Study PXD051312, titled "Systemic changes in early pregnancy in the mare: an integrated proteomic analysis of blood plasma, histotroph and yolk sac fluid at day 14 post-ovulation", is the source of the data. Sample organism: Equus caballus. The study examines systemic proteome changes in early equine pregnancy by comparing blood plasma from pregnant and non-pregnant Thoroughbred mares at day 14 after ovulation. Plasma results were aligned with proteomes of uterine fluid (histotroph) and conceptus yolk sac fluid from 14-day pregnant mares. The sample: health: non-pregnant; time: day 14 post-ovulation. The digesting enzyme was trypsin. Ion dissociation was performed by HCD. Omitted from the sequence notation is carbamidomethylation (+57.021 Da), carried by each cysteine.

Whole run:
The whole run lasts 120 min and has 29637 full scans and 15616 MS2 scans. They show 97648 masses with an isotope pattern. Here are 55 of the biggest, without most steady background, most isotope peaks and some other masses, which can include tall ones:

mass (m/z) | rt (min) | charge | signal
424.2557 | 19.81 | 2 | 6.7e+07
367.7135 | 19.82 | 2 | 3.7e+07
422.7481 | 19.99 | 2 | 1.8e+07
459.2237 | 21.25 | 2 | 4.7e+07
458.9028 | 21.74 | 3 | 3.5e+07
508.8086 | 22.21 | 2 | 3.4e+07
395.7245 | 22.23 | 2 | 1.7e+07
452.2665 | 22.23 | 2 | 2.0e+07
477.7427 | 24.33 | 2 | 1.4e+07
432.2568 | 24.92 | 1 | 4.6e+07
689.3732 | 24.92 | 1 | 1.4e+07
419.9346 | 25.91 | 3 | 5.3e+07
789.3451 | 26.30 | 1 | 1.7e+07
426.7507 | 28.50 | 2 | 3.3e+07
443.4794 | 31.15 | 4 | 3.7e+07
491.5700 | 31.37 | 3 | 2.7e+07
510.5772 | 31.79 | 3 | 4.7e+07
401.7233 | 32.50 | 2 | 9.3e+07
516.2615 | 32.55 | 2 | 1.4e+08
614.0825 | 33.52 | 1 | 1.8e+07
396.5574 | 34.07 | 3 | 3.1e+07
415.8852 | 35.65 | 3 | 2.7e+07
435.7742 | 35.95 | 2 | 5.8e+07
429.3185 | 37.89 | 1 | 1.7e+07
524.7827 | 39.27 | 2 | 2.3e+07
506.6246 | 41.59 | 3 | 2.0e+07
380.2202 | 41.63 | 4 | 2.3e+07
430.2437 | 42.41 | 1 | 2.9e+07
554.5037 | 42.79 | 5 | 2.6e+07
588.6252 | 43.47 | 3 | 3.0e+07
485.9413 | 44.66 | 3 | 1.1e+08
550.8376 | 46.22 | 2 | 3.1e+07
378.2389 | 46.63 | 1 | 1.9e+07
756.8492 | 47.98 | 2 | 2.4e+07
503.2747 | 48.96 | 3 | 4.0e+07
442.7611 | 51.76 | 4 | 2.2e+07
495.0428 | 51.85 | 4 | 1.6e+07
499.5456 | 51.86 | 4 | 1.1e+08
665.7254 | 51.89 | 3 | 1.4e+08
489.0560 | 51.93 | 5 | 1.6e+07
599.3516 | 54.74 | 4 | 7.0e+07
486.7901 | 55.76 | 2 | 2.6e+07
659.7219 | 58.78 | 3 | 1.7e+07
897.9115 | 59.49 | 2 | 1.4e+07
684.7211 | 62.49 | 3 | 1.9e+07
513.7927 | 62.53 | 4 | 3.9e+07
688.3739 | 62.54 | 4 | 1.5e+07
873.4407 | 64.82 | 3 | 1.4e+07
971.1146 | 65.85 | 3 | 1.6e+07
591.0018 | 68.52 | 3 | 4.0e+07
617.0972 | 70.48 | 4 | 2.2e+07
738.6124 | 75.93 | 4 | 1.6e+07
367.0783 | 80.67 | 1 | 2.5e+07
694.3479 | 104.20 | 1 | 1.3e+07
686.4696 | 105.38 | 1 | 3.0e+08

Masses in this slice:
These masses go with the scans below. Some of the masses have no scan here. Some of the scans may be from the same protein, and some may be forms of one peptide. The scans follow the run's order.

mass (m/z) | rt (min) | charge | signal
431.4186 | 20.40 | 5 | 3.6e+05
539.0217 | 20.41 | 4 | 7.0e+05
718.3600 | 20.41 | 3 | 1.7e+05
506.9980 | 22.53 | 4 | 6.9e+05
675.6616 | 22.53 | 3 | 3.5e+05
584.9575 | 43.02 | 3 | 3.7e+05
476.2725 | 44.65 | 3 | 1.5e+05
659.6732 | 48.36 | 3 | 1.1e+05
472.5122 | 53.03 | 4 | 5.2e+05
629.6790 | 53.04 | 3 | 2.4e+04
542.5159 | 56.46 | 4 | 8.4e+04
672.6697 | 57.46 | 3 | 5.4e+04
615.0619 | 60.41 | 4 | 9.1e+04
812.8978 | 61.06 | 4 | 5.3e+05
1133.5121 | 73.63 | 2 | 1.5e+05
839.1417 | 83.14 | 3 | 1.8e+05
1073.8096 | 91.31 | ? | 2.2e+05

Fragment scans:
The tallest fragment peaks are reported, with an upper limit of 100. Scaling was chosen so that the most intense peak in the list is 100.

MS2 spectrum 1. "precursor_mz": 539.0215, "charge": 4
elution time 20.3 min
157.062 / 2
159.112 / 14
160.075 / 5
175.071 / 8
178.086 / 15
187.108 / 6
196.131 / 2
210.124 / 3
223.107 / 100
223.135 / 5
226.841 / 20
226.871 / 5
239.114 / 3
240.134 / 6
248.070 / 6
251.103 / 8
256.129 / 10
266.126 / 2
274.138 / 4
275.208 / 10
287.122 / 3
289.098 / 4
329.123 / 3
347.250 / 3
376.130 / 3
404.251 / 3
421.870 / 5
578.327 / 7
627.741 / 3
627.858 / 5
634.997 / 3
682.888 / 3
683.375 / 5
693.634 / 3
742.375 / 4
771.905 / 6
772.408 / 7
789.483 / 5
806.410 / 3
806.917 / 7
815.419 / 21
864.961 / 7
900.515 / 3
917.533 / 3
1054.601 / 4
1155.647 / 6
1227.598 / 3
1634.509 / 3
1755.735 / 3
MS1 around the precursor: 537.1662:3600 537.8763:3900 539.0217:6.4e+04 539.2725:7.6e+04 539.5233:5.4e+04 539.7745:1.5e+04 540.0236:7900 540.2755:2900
Putative peptide: SYSSVSCQVTHQGKTVEKK (0.99)
Labelled peaks: 275.208 is y2 | 404.251 is y3 | 789.483 is y7 | 917.533 is y8 | 1054.601 is y9 | 1155.647 is y10 | 578.327 is y10^2 | 627.858 is y11^2 | 771.905 is y13^2 | 815.419 is y14^2 | 864.961 is y15^2 | 634.997 is y17^3 | 251.103 is b2 | 900.515 is y8-NH3 | 682.888 is y12-H2O^2 | 683.375 is y12-NH3^2 | 806.410 is y14-H2O^2 | 806.917 is y14-NH3^2 | 223.107 is a2 | 157.062 is int(SS-H2O) | 159.112 is int(SV-CO) | 175.071 is int(SS) | 187.108 is int(SV) | 239.114 is int(TH) | 248.070 is int(SC) | 256.129 is int(SSV-H2O) | 266.126 is int(HQ) | 274.138 is int(SSV) | 289.098 is int(CQ) | 376.130 is int(SCQ) | 772.408 is y13^2 isotope

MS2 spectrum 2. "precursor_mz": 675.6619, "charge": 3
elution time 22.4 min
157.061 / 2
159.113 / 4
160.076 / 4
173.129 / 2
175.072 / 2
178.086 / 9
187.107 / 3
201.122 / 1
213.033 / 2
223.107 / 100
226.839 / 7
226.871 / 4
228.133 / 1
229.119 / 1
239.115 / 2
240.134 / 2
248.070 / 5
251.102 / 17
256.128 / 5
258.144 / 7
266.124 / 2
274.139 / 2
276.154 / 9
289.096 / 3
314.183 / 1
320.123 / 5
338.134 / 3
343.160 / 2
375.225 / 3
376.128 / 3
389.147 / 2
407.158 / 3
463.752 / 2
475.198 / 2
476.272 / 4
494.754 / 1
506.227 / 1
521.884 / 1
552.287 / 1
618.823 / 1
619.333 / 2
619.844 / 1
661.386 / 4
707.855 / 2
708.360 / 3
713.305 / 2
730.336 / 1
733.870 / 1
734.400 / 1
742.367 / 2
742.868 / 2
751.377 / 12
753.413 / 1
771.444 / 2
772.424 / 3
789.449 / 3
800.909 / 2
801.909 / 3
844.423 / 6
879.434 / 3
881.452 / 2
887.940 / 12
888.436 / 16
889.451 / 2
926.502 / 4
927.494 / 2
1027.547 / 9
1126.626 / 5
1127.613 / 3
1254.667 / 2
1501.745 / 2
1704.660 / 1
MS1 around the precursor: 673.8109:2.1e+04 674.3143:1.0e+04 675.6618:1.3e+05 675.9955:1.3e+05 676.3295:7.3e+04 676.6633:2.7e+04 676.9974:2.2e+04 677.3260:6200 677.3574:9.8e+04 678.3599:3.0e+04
Relative to scan 1, this peptide measures about 128.09 Da lighter. Shared peaks include scan 1's b2. Shifted by that mass: that scan's y3 to 276.154 (y2 here), y7 to 661.386 (y6 here), y8 to 789.449 (y7 here), y9 to 926.502 (y8 here), y10 to 1027.547 (y9 here).
Putative peptide: SYSSVSCQVTHQGKTVEK (0.99)
Labelled peaks: 276.154 is y2 | 375.225 is y3 | 476.272 is y4 | 661.386 is y6 | 789.449 is y7 | 926.502 is y8 | 463.752 is y8^2 | 1027.547 is y9 | 1126.626 is y10 | 1254.667 is y11 | 707.855 is y12^2 | 1501.745 is y13 | 751.377 is y13^2 | 800.909 is y14^2 | 844.423 is y15^2 | 887.940 is y16^2 | 251.102 is b2 | 338.134 is b3 | 258.144 is y2-H2O | 771.444 is y7-H2O | 772.424 is y7-NH3 | 619.333 is y11-NH3^2 | 742.367 is y13-H2O^2 | 742.868 is y13-NH3^2 | 879.434 is y16-NH3^2 | 320.123 is b3-H2O | 407.158 is b4-H2O | 506.227 is b5-H2O | 223.107 is a2 | 157.061 is int(SS-H2O) | 159.113 is int(SV-CO) | 173.129 is int(VT-CO) | 175.072 is int(SS) | 187.107 is int(SV) | 201.122 is int(VT) | 228.133 is int(QV) | 229.119 is int(VE) | 239.115 is int(TH) | 248.070 is int(SC) | 256.128 is int(SSV-H2O) | 266.124 is int(HQ) | 274.139 is int(SSV) | 289.096 is int(CQ) | 314.183 is int(QGK) | 376.128 is int(SCQ) | 475.198 is int(VSCQ) | 708.360 is y12^2 isotope | 888.436 is y16^2 isotope

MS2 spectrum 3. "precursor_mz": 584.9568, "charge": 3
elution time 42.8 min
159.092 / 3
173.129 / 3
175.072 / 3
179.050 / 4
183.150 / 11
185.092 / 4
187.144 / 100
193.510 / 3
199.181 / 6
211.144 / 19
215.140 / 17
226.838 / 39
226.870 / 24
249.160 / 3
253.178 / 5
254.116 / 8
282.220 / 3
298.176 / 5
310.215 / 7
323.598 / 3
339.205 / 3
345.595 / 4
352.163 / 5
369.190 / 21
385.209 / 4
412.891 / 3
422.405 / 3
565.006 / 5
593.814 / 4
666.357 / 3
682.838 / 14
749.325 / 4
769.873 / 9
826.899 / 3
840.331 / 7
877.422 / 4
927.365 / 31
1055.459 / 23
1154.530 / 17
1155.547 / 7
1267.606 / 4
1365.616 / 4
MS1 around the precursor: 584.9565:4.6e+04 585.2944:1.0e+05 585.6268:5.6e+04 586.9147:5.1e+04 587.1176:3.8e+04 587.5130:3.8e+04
Putative peptide: TLSSPLVKSFNREDC (0.99)
Labelled peaks: 179.050 is y1 | 840.331 is y6 | 927.365 is y7 | 1055.459 is y8 | 1154.530 is y9 | 1267.606 is y10 | 682.838 is y11^2 | 769.873 is y13^2 | 215.140 is b2 | 187.144 is a2 | 175.072 is int(SS) | 183.150 is int(PL-CO) | 185.092 is int(SP) | 211.144 is int(PL) | 298.176 is int(SPL) | 310.215 is int(PLV) | 385.209 is int(LSSP)

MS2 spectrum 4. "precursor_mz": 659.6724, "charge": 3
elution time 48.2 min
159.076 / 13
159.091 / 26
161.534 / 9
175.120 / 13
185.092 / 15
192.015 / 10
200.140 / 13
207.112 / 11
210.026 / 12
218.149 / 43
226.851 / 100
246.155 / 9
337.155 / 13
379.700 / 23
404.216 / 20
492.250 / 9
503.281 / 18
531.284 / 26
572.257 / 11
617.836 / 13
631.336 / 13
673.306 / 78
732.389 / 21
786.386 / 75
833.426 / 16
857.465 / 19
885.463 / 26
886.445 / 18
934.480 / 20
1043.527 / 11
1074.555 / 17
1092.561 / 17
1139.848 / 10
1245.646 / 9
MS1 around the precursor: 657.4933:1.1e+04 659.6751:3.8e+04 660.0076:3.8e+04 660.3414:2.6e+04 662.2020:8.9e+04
Putative peptide: TWRNDLVSATTTQVADAK (0.99)
Labelled peaks: 218.149 is y2 | 404.216 is y4 | 503.281 is y5 | 631.336 is y6 | 732.389 is y7 | 833.426 is y8 | 934.480 is y9 | 1092.561 is y11 | 673.306 is b5 | 337.155 is b5^2 | 786.386 is b6 | 885.463 is b7 | 1043.527 is b9 | 1245.646 is b11 | 200.140 is y2-H2O | 1074.555 is y11-H2O | 857.465 is a7 | 159.076 is int(SA) | 572.257 is int(WRND) | 159.091 is Imm-W

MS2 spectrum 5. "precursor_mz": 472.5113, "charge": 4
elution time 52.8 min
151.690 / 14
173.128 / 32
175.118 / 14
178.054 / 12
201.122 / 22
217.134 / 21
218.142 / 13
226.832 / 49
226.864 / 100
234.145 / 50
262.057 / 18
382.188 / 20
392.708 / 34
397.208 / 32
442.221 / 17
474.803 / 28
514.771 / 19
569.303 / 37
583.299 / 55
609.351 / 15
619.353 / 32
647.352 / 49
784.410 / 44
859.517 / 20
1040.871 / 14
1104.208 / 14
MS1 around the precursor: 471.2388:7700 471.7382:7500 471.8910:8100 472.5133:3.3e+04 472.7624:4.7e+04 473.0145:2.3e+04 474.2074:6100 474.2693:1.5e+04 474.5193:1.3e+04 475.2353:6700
Putative peptide: DRVYIHPFHLLVYSK (0.99)
Labelled peaks: 234.145 is y2 | 397.208 is y3 | 647.352 is b5 | 784.410 is b6 | 392.708 is b6^2 | 514.771 is b8^2 | 583.299 is b9^2 | 619.353 is a5 | 382.188 is int(HPF)

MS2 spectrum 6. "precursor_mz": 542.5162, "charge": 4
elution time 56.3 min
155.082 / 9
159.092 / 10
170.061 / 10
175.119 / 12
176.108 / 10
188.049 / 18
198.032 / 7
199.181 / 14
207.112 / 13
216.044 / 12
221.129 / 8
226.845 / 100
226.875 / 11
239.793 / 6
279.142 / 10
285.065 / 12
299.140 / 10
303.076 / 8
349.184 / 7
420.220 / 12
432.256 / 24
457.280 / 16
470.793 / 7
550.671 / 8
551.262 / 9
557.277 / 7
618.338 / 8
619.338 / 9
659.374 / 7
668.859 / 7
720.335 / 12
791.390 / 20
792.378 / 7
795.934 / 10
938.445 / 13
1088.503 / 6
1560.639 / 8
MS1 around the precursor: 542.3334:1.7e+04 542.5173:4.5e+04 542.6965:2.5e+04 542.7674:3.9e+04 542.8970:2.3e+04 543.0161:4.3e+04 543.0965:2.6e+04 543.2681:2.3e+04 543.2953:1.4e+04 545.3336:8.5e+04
Putative peptide: FTCKVPGLYYFAYHASSR (0.90)
Labelled peaks: 175.119 is y1 | 349.184 is y3 | 420.220 is y4 | 557.277 is y5 | 279.142 is y5^2 | 720.335 is y6 | 791.390 is y7 | 938.445 is y8 | 551.262 is y9^2 | 221.129 is a2

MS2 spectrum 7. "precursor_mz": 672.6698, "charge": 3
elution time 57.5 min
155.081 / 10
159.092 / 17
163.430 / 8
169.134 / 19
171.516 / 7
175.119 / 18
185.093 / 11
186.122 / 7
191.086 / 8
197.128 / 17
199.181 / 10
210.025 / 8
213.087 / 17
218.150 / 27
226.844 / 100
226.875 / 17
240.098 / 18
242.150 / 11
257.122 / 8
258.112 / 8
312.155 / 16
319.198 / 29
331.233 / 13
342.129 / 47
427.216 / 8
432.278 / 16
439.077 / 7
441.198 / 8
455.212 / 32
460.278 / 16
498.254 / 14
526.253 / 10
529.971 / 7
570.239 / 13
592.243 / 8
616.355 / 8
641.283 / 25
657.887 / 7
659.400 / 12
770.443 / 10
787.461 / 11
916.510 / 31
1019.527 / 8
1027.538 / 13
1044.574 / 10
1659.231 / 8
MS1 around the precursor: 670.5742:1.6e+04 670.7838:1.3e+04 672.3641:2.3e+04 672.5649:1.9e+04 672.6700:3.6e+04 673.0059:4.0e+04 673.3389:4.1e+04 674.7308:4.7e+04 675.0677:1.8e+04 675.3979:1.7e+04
Putative peptide: MSPVDEEALQEQQVLTAK (0.90)
Labelled peaks: 218.150 is y2 | 319.198 is y3 | 432.278 is y4 | 659.400 is y6 | 787.461 is y7 | 916.510 is y8 | 1044.574 is y9 | 770.443 is y7-NH3 | 1027.538 is y9-NH3 | 191.086 is a2 | 312.155 is int(PVD) | 441.198 is int(PVDE) | 570.239 is int(PVDEE)

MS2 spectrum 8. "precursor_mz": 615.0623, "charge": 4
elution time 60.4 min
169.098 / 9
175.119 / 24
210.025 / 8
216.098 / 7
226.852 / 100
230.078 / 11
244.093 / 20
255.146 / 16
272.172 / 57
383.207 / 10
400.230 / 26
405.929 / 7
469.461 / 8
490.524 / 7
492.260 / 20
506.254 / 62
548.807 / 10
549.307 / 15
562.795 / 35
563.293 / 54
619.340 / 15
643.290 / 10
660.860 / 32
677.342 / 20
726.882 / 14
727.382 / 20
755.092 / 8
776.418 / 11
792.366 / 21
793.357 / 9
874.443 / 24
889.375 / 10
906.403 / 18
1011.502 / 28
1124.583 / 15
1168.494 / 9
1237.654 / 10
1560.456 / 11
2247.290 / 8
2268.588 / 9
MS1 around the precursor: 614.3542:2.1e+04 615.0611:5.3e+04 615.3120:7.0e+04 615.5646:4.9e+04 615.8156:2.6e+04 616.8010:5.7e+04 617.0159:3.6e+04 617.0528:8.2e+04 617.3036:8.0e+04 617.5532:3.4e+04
Putative peptide: DQVIRFDHLITNVNDNYQPR (0.99)
Labelled peaks: 175.119 is y1 | 272.172 is y2 | 400.230 is y3 | 563.293 is y4 | 677.342 is y5 | 792.366 is y6 | 906.403 is y7 | 244.093 is b2 | 874.443 is b7 | 1011.502 is b8 | 506.254 is b8^2 | 1124.583 is b9 | 562.795 is b9^2 | 619.340 is b10^2 | 726.882 is b12^2 | 776.418 is b13^2 | 255.146 is y2-NH3 | 383.207 is y3-NH3 | 889.375 is y7-NH3 | 660.860 is b11-H2O^2 | 216.098 is a2 | 230.078 is int(ND) | 727.382 is b12^2 isotope

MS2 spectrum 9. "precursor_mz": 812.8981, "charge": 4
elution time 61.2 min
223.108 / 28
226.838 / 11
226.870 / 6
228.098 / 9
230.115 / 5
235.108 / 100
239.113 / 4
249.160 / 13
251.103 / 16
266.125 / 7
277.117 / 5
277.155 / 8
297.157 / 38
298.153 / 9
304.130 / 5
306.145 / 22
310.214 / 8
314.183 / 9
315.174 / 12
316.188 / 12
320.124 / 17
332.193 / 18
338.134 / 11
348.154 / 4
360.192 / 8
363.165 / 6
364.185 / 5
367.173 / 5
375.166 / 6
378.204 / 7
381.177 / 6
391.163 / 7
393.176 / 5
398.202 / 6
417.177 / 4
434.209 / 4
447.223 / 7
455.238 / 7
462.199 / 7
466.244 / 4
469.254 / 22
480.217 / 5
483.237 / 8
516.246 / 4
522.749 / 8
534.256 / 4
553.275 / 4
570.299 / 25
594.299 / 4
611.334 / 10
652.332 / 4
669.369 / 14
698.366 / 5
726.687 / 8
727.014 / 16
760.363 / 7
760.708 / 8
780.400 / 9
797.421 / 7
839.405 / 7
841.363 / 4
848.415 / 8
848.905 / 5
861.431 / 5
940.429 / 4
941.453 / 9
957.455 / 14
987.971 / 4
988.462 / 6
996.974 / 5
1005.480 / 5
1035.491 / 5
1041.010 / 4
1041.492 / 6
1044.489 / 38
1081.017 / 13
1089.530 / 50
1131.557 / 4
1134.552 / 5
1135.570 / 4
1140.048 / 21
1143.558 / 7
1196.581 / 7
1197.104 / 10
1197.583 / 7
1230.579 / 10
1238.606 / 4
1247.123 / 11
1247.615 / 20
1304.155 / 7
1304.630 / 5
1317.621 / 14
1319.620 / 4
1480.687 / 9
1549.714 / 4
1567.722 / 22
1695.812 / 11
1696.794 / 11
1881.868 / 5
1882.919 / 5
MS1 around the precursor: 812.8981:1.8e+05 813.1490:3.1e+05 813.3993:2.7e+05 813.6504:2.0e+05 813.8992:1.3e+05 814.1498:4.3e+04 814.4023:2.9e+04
Putative peptide: YAASSYLTLTPAQWKSYSSVSCQVTHQGK (0.99)
Labelled peaks: 332.193 is y3 | 469.254 is y4 | 570.299 is y5 | 669.369 is y6 | 797.421 is y7 | 957.455 is y8 | 1044.489 is y9 | 522.749 is y9^2 | 1143.558 is y10 | 1230.579 is y11 | 1317.621 is y12 | 1480.687 is y13 | 1567.722 is y14 | 1695.812 is y15 | 848.415 is y15^2 | 1881.868 is y16 | 941.453 is y16^2 | 1005.480 is y17^2 | 1041.010 is y18^2 | 1089.530 is y19^2 | 726.687 is y19^3 | 1140.048 is y20^2 | 760.363 is y20^3 | 1196.581 is y21^2 | 1247.123 is y22^2 | 235.108 is b2 | 306.145 is b3 | 393.176 is b4 | 480.217 is b5 | 314.183 is y3-H2O | 553.275 is y5-NH3 | 652.332 is y6-NH3 | 780.400 is y7-NH3 | 940.429 is y8-NH3 | 1549.714 is y14-H2O | 996.974 is y17-NH3^2 | 1081.017 is y19-NH3^2 | 1238.606 is y22-NH3^2 | 375.166 is b4-H2O | 462.199 is b5-H2O | 839.405 is b8-H2O | 223.108 is int(SY-CO) | 230.115 is int(AAS) | 239.113 is int(TH) | 249.160 is int(YL-CO) | 251.103 is int(SY) | 266.125 is int(HQ) | 277.155 is int(YL) | 297.157 is int(PAQ) | 316.188 is int(TLT) | 320.124 is int(SSY-H2O) | 338.134 is int(SSY) | 360.192 is int(YLT-H2O) | 364.185 is int(SYL) | 367.173 is int(THQ) | 378.204 is int(YLT) | 398.202 is int(TPAQ) | 466.244 is int(QVTH) | 483.237 is int(PAQW) | 611.334 is int(PAQWK) | 698.366 is int(PAQWKS) | 1247.615 is y22^2 isotope

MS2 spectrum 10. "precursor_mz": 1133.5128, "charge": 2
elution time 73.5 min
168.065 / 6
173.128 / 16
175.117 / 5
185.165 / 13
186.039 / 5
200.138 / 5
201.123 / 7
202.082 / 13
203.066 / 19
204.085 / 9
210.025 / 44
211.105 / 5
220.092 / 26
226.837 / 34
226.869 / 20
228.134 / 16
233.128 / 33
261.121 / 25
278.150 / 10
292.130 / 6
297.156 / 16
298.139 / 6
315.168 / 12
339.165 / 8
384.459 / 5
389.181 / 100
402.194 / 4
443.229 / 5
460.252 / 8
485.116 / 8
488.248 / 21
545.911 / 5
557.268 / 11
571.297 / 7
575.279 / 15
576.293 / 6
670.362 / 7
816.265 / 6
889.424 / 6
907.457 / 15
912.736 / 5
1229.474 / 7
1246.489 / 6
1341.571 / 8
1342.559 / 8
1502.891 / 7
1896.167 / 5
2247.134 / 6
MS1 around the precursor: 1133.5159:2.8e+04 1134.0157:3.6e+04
Putative peptide: no peptide assigned

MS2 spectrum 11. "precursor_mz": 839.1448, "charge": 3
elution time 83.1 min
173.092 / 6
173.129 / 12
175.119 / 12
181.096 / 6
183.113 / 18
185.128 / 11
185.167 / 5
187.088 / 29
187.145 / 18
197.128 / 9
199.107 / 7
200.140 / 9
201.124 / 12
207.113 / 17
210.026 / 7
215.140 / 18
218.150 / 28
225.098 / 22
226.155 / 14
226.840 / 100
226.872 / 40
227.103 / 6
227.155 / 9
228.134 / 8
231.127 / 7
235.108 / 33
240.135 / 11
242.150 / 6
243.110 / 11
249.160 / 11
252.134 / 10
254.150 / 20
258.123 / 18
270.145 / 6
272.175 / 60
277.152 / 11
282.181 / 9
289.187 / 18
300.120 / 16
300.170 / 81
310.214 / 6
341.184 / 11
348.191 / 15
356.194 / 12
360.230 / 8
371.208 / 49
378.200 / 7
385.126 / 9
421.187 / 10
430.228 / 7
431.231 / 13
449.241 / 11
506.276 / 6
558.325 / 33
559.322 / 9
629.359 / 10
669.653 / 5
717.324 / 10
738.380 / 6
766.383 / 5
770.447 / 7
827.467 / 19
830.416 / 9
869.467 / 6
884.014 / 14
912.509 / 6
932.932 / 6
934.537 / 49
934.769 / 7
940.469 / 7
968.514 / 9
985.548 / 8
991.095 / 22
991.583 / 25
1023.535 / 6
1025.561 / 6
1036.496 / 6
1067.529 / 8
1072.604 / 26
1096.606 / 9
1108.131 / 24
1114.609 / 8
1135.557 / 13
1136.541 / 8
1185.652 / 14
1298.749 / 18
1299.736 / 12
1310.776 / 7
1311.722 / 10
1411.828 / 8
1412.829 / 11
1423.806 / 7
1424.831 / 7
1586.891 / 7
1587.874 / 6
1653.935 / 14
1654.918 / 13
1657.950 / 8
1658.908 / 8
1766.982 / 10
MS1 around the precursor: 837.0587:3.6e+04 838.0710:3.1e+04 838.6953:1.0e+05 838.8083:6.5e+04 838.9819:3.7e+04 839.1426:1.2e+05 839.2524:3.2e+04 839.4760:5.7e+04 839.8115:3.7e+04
Putative peptide: LWAYLTINQLLAERSLAPTAAAK as its M+1 isotope (0.99)
Labelled peaks: 218.150 is y2 | 289.187 is y3 | 360.230 is y4 | 558.325 is y6 | 629.359 is y7 | 1114.609 is y11 | 1185.652 is y12 | 1298.749 is y13 | 1411.828 is y14 | 770.447 is y15^2 | 1653.935 is y16 | 827.467 is y16^2 | 1766.982 is y17 | 884.014 is y17^2 | 934.537 is y18^2 | 991.095 is y19^2 | 1072.604 is y20^2 | 1108.131 is y21^2 | 300.170 is b2 | 371.208 is b3 | 200.140 is y2-H2O | 201.124 is y2-NH3 | 1096.606 is y11-H2O | 1311.722 is b11-H2O | 272.175 is a2 | 252.134 is int(APT-H2O) | 270.145 is int(APT) | 282.181 is int(LAP) | 341.184 is int(APTA) | 348.191 is int(AYL) | 356.194 is int(INQ) | 378.200 is int(YLT) | 421.187 is int(WAY) | 449.241 is int(AYLT) | 1412.829 is y14 isotope

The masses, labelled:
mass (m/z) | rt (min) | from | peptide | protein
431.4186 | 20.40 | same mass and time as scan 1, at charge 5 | SYSSVSCQVTHQGKTVEKK | Ig-like domain-containing protein (A0A9L0RYU0)
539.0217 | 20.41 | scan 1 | SYSSVSCQVTHQGKTVEKK | Ig-like domain-containing protein (A0A9L0RYU0)
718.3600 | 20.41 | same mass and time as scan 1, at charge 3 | SYSSVSCQVTHQGKTVEKK | Ig-like domain-containing protein (A0A9L0RYU0)
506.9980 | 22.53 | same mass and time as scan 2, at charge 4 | SYSSVSCQVTHQGKTVEK | Ig-like domain-containing protein (A0A9L0RYU0)
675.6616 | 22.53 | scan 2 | SYSSVSCQVTHQGKTVEK | Ig-like domain-containing protein (A0A9L0RYU0)
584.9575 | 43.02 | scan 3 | TLSSPLVKSFNREDC | Ig-like domain-containing protein (A0A3Q2LJM7)
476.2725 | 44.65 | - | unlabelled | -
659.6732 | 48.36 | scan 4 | TWRNDLVSATTTQVADAK | ITIH2
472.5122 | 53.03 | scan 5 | DRVYIHPFHLLVYSK | AGT
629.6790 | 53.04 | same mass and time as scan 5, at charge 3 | DRVYIHPFHLLVYSK | AGT
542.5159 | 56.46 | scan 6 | FTCKVPGLYYFAYHASSR | C1QB
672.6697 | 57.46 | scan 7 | MSPVDEEALQEQQVLTAK | AGT
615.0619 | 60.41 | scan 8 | DQVIRFDHLITNVNDNYQPR | C1QB
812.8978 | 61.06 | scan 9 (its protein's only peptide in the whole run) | YAASSYLTLTPAQWKSYSSVSCQVTHQGK | IGL (rests on one peptide)
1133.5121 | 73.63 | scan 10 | unlabelled | -
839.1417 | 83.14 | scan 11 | LWAYLTINQLLAERSLAPTAAAK as its M+1 isotope | ITIH2
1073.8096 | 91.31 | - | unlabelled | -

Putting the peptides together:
- Scans 1 and 2: 2 peptides of Ig-like domain-containing protein (A0A9L0RYU0). These scans cover residues 124-142 of its 149 residues.
- Scans 4 and 11: 2 peptides of Inter-alpha-trypsin inhibitor heavy chain 2 (ITIH2, F7DAF6). These scans cover residues 357-374 and 583-605 of its 946 residues.
- Scans 5 and 7: 2 peptides of Angiotensinogen (AGT, F6W4R2). These scans cover residues 50-64 and 92-109 of its 499 residues.
- Scans 6 and 8: 2 peptides of Adiponectin A (C1QB, F7BUV8). These scans cover residues 136-155 and 159-176 of its 252 residues.